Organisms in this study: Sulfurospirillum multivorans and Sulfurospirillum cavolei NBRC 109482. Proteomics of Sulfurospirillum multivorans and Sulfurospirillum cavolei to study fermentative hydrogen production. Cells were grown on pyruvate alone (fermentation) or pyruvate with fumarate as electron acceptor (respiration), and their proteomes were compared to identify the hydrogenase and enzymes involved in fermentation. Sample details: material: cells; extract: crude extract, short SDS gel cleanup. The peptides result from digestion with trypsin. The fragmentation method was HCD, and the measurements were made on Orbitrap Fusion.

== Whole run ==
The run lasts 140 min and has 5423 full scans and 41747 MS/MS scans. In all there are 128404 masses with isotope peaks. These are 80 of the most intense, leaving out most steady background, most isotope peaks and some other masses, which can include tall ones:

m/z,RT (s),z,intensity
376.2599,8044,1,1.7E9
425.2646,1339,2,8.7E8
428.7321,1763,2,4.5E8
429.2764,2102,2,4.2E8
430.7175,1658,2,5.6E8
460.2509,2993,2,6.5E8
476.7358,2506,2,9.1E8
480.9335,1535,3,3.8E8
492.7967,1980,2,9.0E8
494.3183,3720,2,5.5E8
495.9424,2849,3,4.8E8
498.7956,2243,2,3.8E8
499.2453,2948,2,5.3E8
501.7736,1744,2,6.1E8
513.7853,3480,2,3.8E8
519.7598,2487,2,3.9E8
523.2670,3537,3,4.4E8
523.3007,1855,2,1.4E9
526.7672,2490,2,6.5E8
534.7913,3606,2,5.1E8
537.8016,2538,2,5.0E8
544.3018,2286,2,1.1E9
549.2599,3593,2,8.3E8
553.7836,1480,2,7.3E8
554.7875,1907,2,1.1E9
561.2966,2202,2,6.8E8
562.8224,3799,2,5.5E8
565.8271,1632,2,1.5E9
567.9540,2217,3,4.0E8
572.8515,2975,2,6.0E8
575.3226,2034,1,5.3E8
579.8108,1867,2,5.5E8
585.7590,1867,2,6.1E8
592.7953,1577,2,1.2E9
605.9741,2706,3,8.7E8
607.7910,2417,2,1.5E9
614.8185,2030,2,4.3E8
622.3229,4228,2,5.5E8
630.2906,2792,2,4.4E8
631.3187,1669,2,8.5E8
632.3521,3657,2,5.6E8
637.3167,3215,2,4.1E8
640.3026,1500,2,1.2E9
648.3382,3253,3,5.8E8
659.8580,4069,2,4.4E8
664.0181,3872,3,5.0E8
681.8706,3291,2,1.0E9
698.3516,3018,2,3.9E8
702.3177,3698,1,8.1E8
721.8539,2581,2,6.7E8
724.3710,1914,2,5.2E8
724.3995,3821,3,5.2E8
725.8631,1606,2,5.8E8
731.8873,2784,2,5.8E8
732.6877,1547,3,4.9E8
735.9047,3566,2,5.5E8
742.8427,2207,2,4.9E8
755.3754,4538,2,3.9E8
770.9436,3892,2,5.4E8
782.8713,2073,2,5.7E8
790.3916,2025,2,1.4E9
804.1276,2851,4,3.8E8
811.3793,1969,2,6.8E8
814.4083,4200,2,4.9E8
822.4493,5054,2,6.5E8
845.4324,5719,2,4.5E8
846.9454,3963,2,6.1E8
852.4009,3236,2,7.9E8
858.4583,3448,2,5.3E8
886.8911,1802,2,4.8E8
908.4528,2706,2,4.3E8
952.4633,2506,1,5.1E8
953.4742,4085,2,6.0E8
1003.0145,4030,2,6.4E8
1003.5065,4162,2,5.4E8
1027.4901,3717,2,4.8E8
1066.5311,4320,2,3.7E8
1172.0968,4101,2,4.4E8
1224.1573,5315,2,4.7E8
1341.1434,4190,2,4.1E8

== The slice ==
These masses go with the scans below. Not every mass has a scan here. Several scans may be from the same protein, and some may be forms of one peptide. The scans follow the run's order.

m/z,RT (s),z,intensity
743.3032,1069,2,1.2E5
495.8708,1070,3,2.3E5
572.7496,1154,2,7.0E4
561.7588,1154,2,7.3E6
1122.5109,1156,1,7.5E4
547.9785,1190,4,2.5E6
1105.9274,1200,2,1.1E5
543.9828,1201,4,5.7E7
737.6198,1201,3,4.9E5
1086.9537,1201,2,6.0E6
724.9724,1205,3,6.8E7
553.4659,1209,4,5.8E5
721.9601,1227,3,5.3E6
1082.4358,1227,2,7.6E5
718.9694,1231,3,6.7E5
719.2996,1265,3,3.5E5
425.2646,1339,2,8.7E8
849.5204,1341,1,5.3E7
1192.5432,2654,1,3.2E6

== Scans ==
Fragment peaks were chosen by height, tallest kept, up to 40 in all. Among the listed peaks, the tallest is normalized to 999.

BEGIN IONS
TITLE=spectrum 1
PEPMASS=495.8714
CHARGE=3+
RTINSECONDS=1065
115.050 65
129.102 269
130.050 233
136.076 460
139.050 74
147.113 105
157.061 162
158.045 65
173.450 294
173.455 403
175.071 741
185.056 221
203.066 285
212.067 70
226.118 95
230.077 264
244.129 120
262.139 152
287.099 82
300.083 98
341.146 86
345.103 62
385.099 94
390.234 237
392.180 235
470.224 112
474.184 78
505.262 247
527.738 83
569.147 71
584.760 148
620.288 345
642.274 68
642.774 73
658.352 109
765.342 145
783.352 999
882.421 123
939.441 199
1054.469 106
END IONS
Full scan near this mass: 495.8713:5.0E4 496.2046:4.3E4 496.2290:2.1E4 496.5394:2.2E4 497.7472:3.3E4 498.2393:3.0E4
Leading candidate: DSDNDGVYDDKDK (prob. 99%)
Marked peaks: 147.113 y1, 262.139 y2, 390.234 y3, 505.262 y4, 620.288 y5, 783.352 y6, 392.180 y6^2, 882.421 y7, 939.441 y8, 470.224 y8^2, 1054.469 y9, 527.738 y9^2, 584.760 y10^2, 642.274 y11^2, 203.066 b2, 129.102 y1-H2O, 244.129 y2-H2O, 765.342 y6-H2O, 185.056 b2-H2O, 300.083 b3-H2O, 175.071 a2, 230.077 internal-DN, 287.099 internal-NDG, 345.103 internal-DND, 474.184 internal-DDKD, 136.076 Imm-Y, 642.774 y11^2+i

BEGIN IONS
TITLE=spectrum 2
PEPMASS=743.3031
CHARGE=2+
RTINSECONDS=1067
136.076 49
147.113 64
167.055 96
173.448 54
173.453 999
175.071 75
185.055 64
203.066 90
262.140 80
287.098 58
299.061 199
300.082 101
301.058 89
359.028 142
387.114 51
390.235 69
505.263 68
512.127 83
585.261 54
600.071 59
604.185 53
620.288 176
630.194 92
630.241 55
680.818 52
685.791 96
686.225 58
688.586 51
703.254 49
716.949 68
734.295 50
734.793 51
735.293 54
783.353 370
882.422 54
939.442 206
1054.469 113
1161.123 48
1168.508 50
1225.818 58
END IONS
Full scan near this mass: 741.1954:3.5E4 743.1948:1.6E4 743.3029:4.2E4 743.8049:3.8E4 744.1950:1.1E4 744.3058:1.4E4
The same neutral mass as scan 1, in a different charge state and at about the same time. The peaks in common include scan 1's y2, y3, y4, y5, y6, y7, y8 and y9.
Leading candidate: DSDNDGVYDDKDK (prob. 99%)
Marked peaks: 147.113 y1, 262.140 y2, 390.235 y3, 505.263 y4, 620.288 y5, 783.353 y6, 882.422 y7, 939.442 y8, 1054.469 y9, 1168.508 y10, 685.791 y12^2, 203.066 b2, 604.185 b6, 703.254 b7, 185.055 b2-H2O, 300.082 b3-H2O, 686.225 b7-NH3, 175.071 a2, 734.295 prec-H2O^2, 734.793 prec-NH3^2, 287.098 internal-NDG, 136.076 Imm-Y, 735.293 prec-NH3^2+i

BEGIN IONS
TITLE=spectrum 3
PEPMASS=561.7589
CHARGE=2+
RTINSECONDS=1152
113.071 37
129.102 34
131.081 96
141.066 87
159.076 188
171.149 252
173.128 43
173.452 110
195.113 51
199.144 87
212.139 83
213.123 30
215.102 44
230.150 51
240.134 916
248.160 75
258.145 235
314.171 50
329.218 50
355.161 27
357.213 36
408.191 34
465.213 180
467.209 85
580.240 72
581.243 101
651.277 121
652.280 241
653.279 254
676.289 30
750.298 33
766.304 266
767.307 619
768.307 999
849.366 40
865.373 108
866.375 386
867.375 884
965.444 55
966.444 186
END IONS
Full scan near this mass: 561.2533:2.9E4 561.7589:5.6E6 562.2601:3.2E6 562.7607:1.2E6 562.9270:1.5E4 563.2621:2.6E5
Leading candidate: GTVVDADGC[+57.0215]TK (prob. 99%)
Marked peaks: 248.160 y2, 408.191 y3, 465.213 y4, 580.240 y5, 651.277 y6, 766.304 y7, 865.373 y8, 159.076 b2, 258.145 b3, 357.213 b4, 129.102 y1-H2O, 141.066 b2-H2O, 240.134 b3-H2O, 131.081 a2, 230.150 a3, 329.218 a4, 314.171 internal-VVD

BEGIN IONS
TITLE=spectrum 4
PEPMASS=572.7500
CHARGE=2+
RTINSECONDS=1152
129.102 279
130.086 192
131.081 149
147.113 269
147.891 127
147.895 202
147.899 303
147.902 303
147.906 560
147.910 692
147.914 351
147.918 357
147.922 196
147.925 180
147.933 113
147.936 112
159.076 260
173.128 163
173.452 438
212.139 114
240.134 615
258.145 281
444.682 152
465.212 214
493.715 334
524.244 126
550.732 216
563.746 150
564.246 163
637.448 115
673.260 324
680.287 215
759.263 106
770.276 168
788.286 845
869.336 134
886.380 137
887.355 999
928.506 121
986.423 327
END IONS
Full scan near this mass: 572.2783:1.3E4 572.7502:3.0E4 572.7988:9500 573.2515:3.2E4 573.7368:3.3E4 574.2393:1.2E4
Against scan 3, the neutral mass is about 21.98 Da heavier. Shared peaks include that scan's b2, b3 and y4. Moved by the same mass: that scan's y6 to 673.260, y7 to 788.286, y8 to 887.355.
Leading candidate: GTVVDADGC[+57.0215]TK, carrying a sodium ion in place of a proton (+21.982 Da) at an undetermined site (prob. 90%)
Marked peaks: 147.113 y1, 465.212 y4, 673.260 y6, 788.286 y7, 887.355 y8, 986.423 y9, 493.715 y9^2, 159.076 b2, 258.145 b3, 680.287 b7, 129.102 y1-H2O, 130.086 y1-NH3, 770.276 y7-H2O, 869.336 y8-H2O, 240.134 b3-H2O, 131.081 a2, 563.746 prec-H2O^2, 564.246 prec-H2O^2+i

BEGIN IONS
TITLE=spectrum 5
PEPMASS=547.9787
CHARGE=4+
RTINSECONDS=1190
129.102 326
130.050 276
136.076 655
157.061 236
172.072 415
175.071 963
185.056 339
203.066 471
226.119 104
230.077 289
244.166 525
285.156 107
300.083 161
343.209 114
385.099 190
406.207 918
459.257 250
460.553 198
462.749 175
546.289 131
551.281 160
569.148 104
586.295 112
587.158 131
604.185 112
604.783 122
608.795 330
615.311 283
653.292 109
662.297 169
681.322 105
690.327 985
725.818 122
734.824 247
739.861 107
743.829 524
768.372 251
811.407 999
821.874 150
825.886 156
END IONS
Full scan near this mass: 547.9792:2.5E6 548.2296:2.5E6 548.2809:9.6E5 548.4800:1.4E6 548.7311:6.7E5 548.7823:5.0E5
Leading candidate: unidentified

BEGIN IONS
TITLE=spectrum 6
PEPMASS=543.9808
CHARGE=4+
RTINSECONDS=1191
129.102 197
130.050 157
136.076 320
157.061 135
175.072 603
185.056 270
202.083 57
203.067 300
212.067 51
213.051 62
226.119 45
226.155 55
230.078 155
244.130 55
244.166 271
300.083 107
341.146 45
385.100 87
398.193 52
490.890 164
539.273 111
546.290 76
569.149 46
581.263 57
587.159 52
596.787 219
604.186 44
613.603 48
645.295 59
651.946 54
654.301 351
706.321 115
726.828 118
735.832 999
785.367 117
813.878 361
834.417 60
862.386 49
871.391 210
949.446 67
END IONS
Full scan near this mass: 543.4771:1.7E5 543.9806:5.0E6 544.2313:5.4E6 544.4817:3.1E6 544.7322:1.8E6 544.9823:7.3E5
Relative to scan 1, the neutral mass is about 687.30 Da heavier. Shared peaks include scan 1's b2. Moved by the same mass, divided by the ion's charge: that scan's y1 to 834.417 (y7 here), y2 to 949.446 (y8 here), y6^2 to 735.832 (y12^2 here), y8^2 to 813.878 (y14^2 here), y9^2 to 871.391 (y15^2 here).
Leading candidate: DSDNDGVYDDKDKC[+57.0215]SNTPK (prob. 99%)
Marked peaks: 244.166 y2, 546.290 y5, 706.321 y6, 834.417 y7, 949.446 y8, 539.273 y9^2, 596.787 y10^2, 398.193 y10^3, 654.301 y11^2, 735.832 y12^2, 490.890 y12^3, 785.367 y13^2, 813.878 y14^2, 871.391 y15^2, 581.263 y15^3, 203.067 b2, 604.186 b6, 129.102 y1-H2O, 226.155 y2-H2O, 645.295 y11-H2O^2, 726.828 y12-H2O^2, 862.386 y15-H2O^2, 185.056 b2-H2O, 300.083 b3-H2O, 587.159 b6-NH3, 175.072 a2, 202.083 internal-SN, 230.078 internal-DN, 244.130 internal-DK, 136.076 Imm-Y

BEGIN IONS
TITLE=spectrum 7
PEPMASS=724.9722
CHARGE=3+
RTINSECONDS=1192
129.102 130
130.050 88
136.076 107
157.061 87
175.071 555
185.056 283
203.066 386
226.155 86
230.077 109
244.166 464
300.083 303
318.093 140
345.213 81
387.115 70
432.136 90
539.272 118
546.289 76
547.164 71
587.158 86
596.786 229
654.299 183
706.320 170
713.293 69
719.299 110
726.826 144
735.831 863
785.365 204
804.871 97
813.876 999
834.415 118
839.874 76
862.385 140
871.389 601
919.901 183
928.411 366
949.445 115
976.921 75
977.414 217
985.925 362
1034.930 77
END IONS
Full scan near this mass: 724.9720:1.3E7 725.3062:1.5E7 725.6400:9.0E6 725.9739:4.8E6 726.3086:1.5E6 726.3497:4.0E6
The same neutral mass as scan 6, in a different charge state and at about the same time. Recurring here: that scan's y8, y9^2, y10^2, y11^2, y12^2, y13^2, y14^2 and y15^2.
Leading candidate: DSDNDGVYDDKDKC[+57.0215]SNTPK (prob. 99%)
Marked peaks: 244.166 y2, 345.213 y3, 546.289 y5, 706.320 y6, 834.415 y7, 949.445 y8, 539.272 y9^2, 596.786 y10^2, 654.299 y11^2, 735.831 y12^2, 785.365 y13^2, 813.876 y14^2, 871.389 y15^2, 928.411 y16^2, 985.925 y17^2, 203.066 b2, 318.093 b3, 432.136 b4, 547.164 b5, 129.102 y1-H2O, 226.155 y2-H2O, 726.826 y12-H2O^2, 804.871 y14-H2O^2, 862.385 y15-H2O^2, 919.901 y16-NH3^2, 976.921 y17-H2O^2, 977.414 y17-NH3^2, 185.056 b2-H2O, 300.083 b3-H2O, 587.158 b6-NH3, 175.071 a2, 719.299 prec-NH3^3, 230.077 internal-DN, 136.076 Imm-Y

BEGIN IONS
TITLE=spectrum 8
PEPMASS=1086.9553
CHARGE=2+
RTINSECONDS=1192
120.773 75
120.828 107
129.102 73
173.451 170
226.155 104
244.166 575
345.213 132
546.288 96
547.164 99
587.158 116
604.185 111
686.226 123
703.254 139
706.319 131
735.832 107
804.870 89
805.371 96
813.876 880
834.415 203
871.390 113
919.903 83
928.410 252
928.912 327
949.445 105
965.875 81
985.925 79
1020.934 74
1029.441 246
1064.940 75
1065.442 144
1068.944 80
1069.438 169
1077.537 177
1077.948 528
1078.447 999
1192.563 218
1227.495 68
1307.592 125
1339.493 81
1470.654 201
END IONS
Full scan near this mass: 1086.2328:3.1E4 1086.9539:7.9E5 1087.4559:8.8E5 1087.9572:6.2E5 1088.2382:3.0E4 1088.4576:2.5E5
Same neutral mass as scan 7, in a different charge state and at about the same time. The peaks in common include scan 7's y6, y7, y8, y12^2, y14^2, y15^2, y16^2 and y17^2.
Leading candidate: DSDNDGVYDDKDKC[+57.0215]SNTPK (prob. 99%)
Marked peaks: 244.166 y2, 345.213 y3, 546.288 y5, 706.319 y6, 834.415 y7, 949.445 y8, 1077.537 y9, 1192.563 y10, 1307.592 y11, 1470.654 y12, 735.832 y12^2, 813.876 y14^2, 871.390 y15^2, 928.410 y16^2, 985.925 y17^2, 1029.441 y18^2, 547.164 b5, 604.185 b6, 703.254 b7, 1339.493 b12, 129.102 y1-H2O, 226.155 y2-H2O, 804.870 y14-H2O^2, 919.903 y16-NH3^2, 1020.934 y18-NH3^2, 587.158 b6-NH3, 686.226 b7-NH3, 1077.948 prec-H2O^2, 1078.447 prec-NH3^2, 805.371 y14-H2O^2+i, 928.912 y16^2+i

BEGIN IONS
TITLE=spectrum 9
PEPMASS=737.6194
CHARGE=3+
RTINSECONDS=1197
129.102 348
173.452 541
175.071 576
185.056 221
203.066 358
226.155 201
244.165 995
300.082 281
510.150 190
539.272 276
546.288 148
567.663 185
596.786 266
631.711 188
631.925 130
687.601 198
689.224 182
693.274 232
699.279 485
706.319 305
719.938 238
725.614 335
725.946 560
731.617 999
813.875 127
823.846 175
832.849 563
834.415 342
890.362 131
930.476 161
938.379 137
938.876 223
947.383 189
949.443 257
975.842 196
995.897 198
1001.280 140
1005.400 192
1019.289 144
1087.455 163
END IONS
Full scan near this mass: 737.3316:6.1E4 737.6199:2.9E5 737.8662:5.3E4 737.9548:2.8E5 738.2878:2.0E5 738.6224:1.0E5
Relative to scan 8, the neutral mass is about 37.94 Da heavier. The peaks in common include scan 8's y2, y5, y6, y7 and y8. Shifted by that mass, divided by the ion's charge: that scan's y14^2 to 832.849, y15^2 to 890.362, y16^2 to 947.383.
Leading candidate: DSDNDGVYDDKDKC[+57.0215]SNTPK + a calcium ion in place of two protons (+37.947 Da) (site open) (prob. 90%)
Marked peaks: 244.165 y2, 546.288 y5, 706.319 y6, 834.415 y7, 949.443 y8, 539.272 y9^2, 596.786 y10^2, 832.849 y14^2, 890.362 y15^2, 947.383 y16^2, 631.925 y16^3, 699.279 y18^3, 203.066 b2, 1019.289 b9, 631.711 b11^2, 689.224 b12^2, 129.102 y1-H2O, 226.155 y2-H2O, 823.846 y14-H2O^2, 938.379 y16-H2O^2, 938.876 y16-NH3^2, 995.897 y17-H2O^2, 185.056 b2-H2O, 300.082 b3-H2O, 1001.280 b9-H2O, 975.842 b17-NH3^2, 175.071 a2, 731.617 prec-H2O^3

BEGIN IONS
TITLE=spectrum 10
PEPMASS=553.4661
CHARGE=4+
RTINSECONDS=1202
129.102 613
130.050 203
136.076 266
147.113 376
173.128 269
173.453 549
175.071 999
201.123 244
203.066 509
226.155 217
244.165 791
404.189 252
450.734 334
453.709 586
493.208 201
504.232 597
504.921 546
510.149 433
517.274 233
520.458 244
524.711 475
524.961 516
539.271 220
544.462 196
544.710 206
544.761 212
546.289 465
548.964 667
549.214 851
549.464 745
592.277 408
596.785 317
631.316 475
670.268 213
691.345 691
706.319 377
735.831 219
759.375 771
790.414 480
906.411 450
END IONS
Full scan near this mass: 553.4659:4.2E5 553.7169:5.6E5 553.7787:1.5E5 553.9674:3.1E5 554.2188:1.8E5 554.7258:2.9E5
Leading candidate: DSDNDGVYDDKDKC[+57.0215]SNTPK + a calcium ion in place of two protons (+37.947 Da) (site open) (prob. 40%)
Marked peaks: 147.113 y1, 244.165 y2, 546.289 y5, 706.319 y6, 539.271 y9^2, 596.785 y10^2, 735.831 y12^2, 670.268 y17^3, 524.711 y18^4, 203.066 b2, 129.102 y1-H2O, 226.155 y2-H2O, 175.071 a2, 548.964 prec-H2O^4, 549.214 prec-NH3^4, 136.076 Imm-Y, 524.961 y18^4+i, 549.464 prec-NH3^4+i

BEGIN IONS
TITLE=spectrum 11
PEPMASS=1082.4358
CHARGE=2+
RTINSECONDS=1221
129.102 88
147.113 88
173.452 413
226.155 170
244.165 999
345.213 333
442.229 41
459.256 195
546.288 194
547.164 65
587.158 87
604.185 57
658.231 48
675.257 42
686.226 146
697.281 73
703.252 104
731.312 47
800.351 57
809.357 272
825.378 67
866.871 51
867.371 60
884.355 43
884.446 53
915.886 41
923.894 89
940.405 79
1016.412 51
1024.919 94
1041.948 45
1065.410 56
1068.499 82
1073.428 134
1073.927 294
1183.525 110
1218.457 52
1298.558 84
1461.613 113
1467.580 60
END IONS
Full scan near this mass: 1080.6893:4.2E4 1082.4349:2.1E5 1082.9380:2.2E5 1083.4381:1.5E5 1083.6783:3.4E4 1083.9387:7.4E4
Relative to scan 6, the neutral mass is about 9.04 Da lighter. Recurring here: that scan's b6, y2 and y5. Shifted by that mass, divided by the ion's charge: that scan's y6 to 697.281, y7 to 825.378, y8 to 940.405, y12^2 to 731.312, y14^2 to 809.357.
Leading candidate: DSDNDGVYDDKDKC[+47.9847]SNTPK (prob. 90%)
Marked peaks: 147.113 y1, 244.165 y2, 345.213 y3, 459.256 y4, 546.288 y5, 697.281 y6, 825.378 y7, 940.405 y8, 1068.499 y9, 1183.525 y10, 1298.558 y11, 1461.613 y12, 731.312 y12^2, 809.357 y14^2, 866.871 y15^2, 923.894 y16^2, 1024.919 y18^2, 547.164 b5, 604.185 b6, 703.252 b7, 1467.580 b13, 129.102 y1-H2O, 226.155 y2-H2O, 442.229 y4-NH3, 800.351 y14-H2O^2, 1016.412 y18-NH3^2, 587.158 b6-NH3, 686.226 b7-NH3, 675.257 a7, 1073.428 prec-H2O^2, 1073.927 prec-NH3^2, 867.371 y15^2+i

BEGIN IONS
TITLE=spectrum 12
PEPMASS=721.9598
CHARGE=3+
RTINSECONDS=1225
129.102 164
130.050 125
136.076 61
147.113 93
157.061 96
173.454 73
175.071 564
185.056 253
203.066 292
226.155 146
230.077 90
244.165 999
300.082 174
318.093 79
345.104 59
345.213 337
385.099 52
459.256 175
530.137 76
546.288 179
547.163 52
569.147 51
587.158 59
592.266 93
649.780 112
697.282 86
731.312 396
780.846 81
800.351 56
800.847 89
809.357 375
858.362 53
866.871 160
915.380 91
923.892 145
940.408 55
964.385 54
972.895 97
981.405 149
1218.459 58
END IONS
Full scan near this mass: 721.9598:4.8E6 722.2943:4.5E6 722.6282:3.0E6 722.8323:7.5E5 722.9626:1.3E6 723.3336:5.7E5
Same neutral mass as scan 11, at another charge and at about the same time. The peaks in common include scan 11's y4, y5, y6, y8, y12^2, y14^2, y15^2 and y16^2.
Leading candidate: DSDNDGVYDDKDKC[+47.9847]SNTPK (prob. 90%)
Marked peaks: 147.113 y1, 244.165 y2, 345.213 y3, 459.256 y4, 546.288 y5, 697.282 y6, 940.408 y8, 592.266 y10^2, 649.780 y11^2, 731.312 y12^2, 780.846 y13^2, 809.357 y14^2, 866.871 y15^2, 923.892 y16^2, 981.405 y17^2, 203.066 b2, 318.093 b3, 547.163 b5, 129.102 y1-H2O, 226.155 y2-H2O, 800.351 y14-H2O^2, 800.847 y14-NH3^2, 858.362 y15-NH3^2, 915.380 y16-NH3^2, 972.895 y17-NH3^2, 185.056 b2-H2O, 300.082 b3-H2O, 530.137 b5-NH3, 587.158 b6-NH3, 175.071 a2, 230.077 internal-DN, 345.104 internal-DND, 136.076 Imm-Y

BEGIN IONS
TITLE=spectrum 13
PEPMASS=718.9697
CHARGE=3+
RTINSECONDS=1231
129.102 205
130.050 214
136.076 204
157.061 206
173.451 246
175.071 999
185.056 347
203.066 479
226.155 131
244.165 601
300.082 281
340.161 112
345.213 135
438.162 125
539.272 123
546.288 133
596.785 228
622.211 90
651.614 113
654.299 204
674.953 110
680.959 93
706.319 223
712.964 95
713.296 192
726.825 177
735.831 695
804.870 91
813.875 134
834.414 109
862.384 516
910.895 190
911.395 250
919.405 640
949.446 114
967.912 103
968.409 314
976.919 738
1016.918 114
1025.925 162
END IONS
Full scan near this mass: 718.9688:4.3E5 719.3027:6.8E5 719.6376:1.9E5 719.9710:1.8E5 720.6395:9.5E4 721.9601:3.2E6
Against scan 6, the neutral mass is about 18.01 Da lighter. The peaks in common include scan 6's y6, y7, y8, y9^2, y10^2, y11^2, y12^2 and y14^2. Moved by the same mass, divided by the ion's charge: that scan's y15^2 to 862.384.
Leading candidate: DSDND[-18.0106]GVYDDKDKC[+57.0215]SNTPK (prob. 80%); or DSDNDGVYD[-18.0106]DKDKC[+57.0215]SNTPK (prob. 5%)
Localization is not certain.
Marked peaks under the best match: 244.165 y2, 345.213 y3, 546.288 y5, 706.319 y6, 834.414 y7, 949.446 y8, 539.272 y9^2, 596.785 y10^2, 654.299 y11^2, 735.831 y12^2, 813.875 y14^2, 862.384 y15^2, 919.405 y16^2, 976.919 y17^2, 651.614 y17^3, 203.066 b2, 129.102 y1-H2O, 226.155 y2-H2O, 726.825 y12-H2O^2, 804.870 y14-H2O^2, 910.895 y16-NH3^2, 967.912 y17-H2O^2, 968.409 y17-NH3^2, 185.056 b2-H2O, 300.082 b3-H2O, 175.071 a2, 712.964 prec-H2O^3, 713.296 prec-NH3^3, 136.076 Imm-Y, 911.395 y16-NH3^2+i

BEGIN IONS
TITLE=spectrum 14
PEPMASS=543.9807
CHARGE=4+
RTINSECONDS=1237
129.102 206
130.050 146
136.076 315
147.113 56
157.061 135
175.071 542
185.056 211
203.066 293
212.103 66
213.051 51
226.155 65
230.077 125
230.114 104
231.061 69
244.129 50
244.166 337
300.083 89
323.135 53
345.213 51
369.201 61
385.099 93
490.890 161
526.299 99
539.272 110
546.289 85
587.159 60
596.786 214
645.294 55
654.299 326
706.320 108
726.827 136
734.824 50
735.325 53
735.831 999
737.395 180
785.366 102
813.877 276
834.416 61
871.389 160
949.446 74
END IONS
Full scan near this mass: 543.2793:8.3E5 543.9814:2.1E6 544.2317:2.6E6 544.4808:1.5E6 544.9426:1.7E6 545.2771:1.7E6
The same precursor as scan 6. Shared peaks include that scan's y9^2, y10^2, y11^2, y12^2, y12^3, y13^2, y14^2 and y15^2.
Leading candidate: DSDNDGVYDDKDKC[+57.0215]SNTPK (prob. 99%)
Marked peaks: 147.113 y1, 244.166 y2, 345.213 y3, 546.289 y5, 706.320 y6, 834.416 y7, 949.446 y8, 539.272 y9^2, 596.786 y10^2, 654.299 y11^2, 735.831 y12^2, 490.890 y12^3, 785.366 y13^2, 813.877 y14^2, 871.389 y15^2, 203.066 b2, 129.102 y1-H2O, 226.155 y2-H2O, 645.294 y11-H2O^2, 726.827 y12-H2O^2, 185.056 b2-H2O, 300.083 b3-H2O, 587.159 b6-NH3, 175.071 a2, 230.077 internal-DN, 231.061 internal-DD, 244.129 internal-DK, 136.076 Imm-Y

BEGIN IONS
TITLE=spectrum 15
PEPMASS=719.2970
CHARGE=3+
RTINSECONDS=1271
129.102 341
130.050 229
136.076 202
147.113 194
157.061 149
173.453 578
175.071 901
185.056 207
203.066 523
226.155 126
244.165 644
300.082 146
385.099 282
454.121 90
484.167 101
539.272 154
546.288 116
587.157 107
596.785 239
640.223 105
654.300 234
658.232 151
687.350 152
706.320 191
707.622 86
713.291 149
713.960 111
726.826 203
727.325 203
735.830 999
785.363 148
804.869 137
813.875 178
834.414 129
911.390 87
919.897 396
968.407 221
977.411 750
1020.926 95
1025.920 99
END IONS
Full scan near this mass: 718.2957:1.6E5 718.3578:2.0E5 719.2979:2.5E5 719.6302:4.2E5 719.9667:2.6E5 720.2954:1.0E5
Relative to scan 14, this peptide measures about 17.02 Da lighter. Shared peaks include that scan's y6, y7, y9^2, y10^2, y11^2, y12^2, y13^2 and y14^2.
Leading candidate: DSDN[-17.0265]DGVYDDKDKC[+57.0215]SNTPK (prob. 75%)
Marked peaks: 147.113 y1, 244.165 y2, 546.288 y5, 706.320 y6, 834.414 y7, 539.272 y9^2, 596.785 y10^2, 654.300 y11^2, 735.830 y12^2, 785.363 y13^2, 813.875 y14^2, 919.897 y16^2, 977.411 y17^2, 1020.926 y18^2, 203.066 b2, 587.157 b6, 129.102 y1-H2O, 226.155 y2-H2O, 726.826 y12-H2O^2, 804.869 y14-H2O^2, 911.390 y16-NH3^2, 968.407 y17-H2O^2, 185.056 b2-H2O, 300.082 b3-H2O, 175.071 a2, 713.291 prec-H2O^3, 385.099 internal-DN[-17.0265]DG, 136.076 Imm-Y, 727.325 y12-H2O^2+i

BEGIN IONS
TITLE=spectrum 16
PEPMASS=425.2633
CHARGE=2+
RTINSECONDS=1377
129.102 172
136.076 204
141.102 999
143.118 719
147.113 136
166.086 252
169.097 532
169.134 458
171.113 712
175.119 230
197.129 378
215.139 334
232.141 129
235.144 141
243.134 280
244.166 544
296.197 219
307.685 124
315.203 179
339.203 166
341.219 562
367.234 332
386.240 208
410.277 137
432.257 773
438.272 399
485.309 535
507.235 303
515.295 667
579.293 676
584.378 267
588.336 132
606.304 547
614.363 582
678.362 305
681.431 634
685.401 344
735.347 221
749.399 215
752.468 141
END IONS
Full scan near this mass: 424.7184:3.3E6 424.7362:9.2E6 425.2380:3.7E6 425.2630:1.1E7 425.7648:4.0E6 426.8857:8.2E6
Leading candidate: PAPVVAAPK (prob. 99%)
Marked peaks: 147.113 y1, 244.166 y2, 315.203 y3, 386.240 y4, 485.309 y5, 584.378 y6, 681.431 y7, 341.219 y7^2, 752.468 y8, 169.097 b2, 129.102 y1-H2O, 685.401 b8-H2O, 141.102 a2, 296.197 internal-PVV, 339.203 internal-VAAP, 367.234 internal-APVV, 438.272 internal-PVVAA

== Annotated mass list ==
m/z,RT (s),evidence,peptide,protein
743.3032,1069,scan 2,DSDNDGVYDDKDK,Outer membrane peptidoglycan-binding protein (A0AA86ANZ5)
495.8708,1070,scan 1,DSDNDGVYDDKDK,Outer membrane peptidoglycan-binding protein (A0AA86ANZ5)
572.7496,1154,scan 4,GTVVDADGC[+57.0215]TK with a sodium ion in place of a proton (+21.982 Da); the site is not settled,Outer membrane peptidoglycan-binding protein (A0AA86ANZ5)
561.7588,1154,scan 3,GTVVDADGC[+57.0215]TK,Outer membrane peptidoglycan-binding protein (A0AA86ANZ5)
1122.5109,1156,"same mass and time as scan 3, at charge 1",GTVVDADGC[+57.0215]TK,Outer membrane peptidoglycan-binding protein (A0AA86ANZ5)
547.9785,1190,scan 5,unknown,-
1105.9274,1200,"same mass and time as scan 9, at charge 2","DSDNDGVYDDKDKC[+57.0215]SNTPK, carrying a calcium ion in place of two protons (+37.947 Da) at an undetermined site",Outer membrane peptidoglycan-binding protein (A0AA86ANZ5)
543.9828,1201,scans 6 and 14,DSDNDGVYDDKDKC[+57.0215]SNTPK,Outer membrane peptidoglycan-binding protein (A0AA86ANZ5)
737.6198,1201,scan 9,"DSDNDGVYDDKDKC[+57.0215]SNTPK and a calcium ion in place of two protons (+37.947 Da), position not fixed by the fragments",Outer membrane peptidoglycan-binding protein (A0AA86ANZ5)
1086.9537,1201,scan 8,DSDNDGVYDDKDKC[+57.0215]SNTPK,Outer membrane peptidoglycan-binding protein (A0AA86ANZ5)
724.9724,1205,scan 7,DSDNDGVYDDKDKC[+57.0215]SNTPK,Outer membrane peptidoglycan-binding protein (A0AA86ANZ5)
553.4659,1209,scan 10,DSDNDGVYDDKDKC[+57.0215]SNTPK with a calcium ion in place of two protons (+37.947 Da) (unlocalised) (only a guess),"Outer membrane peptidoglycan-binding protein (A0AA86ANZ5), if the peptide is right"
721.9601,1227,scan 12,DSDNDGVYDDKDKC[+47.9847]SNTPK,Outer membrane peptidoglycan-binding protein (A0AA86ANZ5)
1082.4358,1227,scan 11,DSDNDGVYDDKDKC[+47.9847]SNTPK,Outer membrane peptidoglycan-binding protein (A0AA86ANZ5)
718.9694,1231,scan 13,DSDND[-18.0106]GVYDDKDKC[+57.0215]SNTPK (site uncertain),Outer membrane peptidoglycan-binding protein (A0AA86ANZ5)
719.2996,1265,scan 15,DSDN[-17.0265]DGVYDDKDKC[+57.0215]SNTPK (uncertain),"Outer membrane peptidoglycan-binding protein (A0AA86ANZ5), if the peptide is right"
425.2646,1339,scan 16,PAPVVAAPK,Outer membrane peptidoglycan-binding protein (A0AA86ANZ5)
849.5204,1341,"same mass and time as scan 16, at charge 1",PAPVVAAPK,Outer membrane peptidoglycan-binding protein (A0AA86ANZ5)
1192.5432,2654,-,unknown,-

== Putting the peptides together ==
- Scans 1, 2, 3, 4, 6, 7, 8, 9, 11, 12, 13, 14 and 16: 4 peptides of Outer membrane peptidoglycan-binding protein (SMUL_2633, A0AA86ANZ5). These scans cover residues 188-226 of its 336 residues. Scans 10 and 15 may belong here too.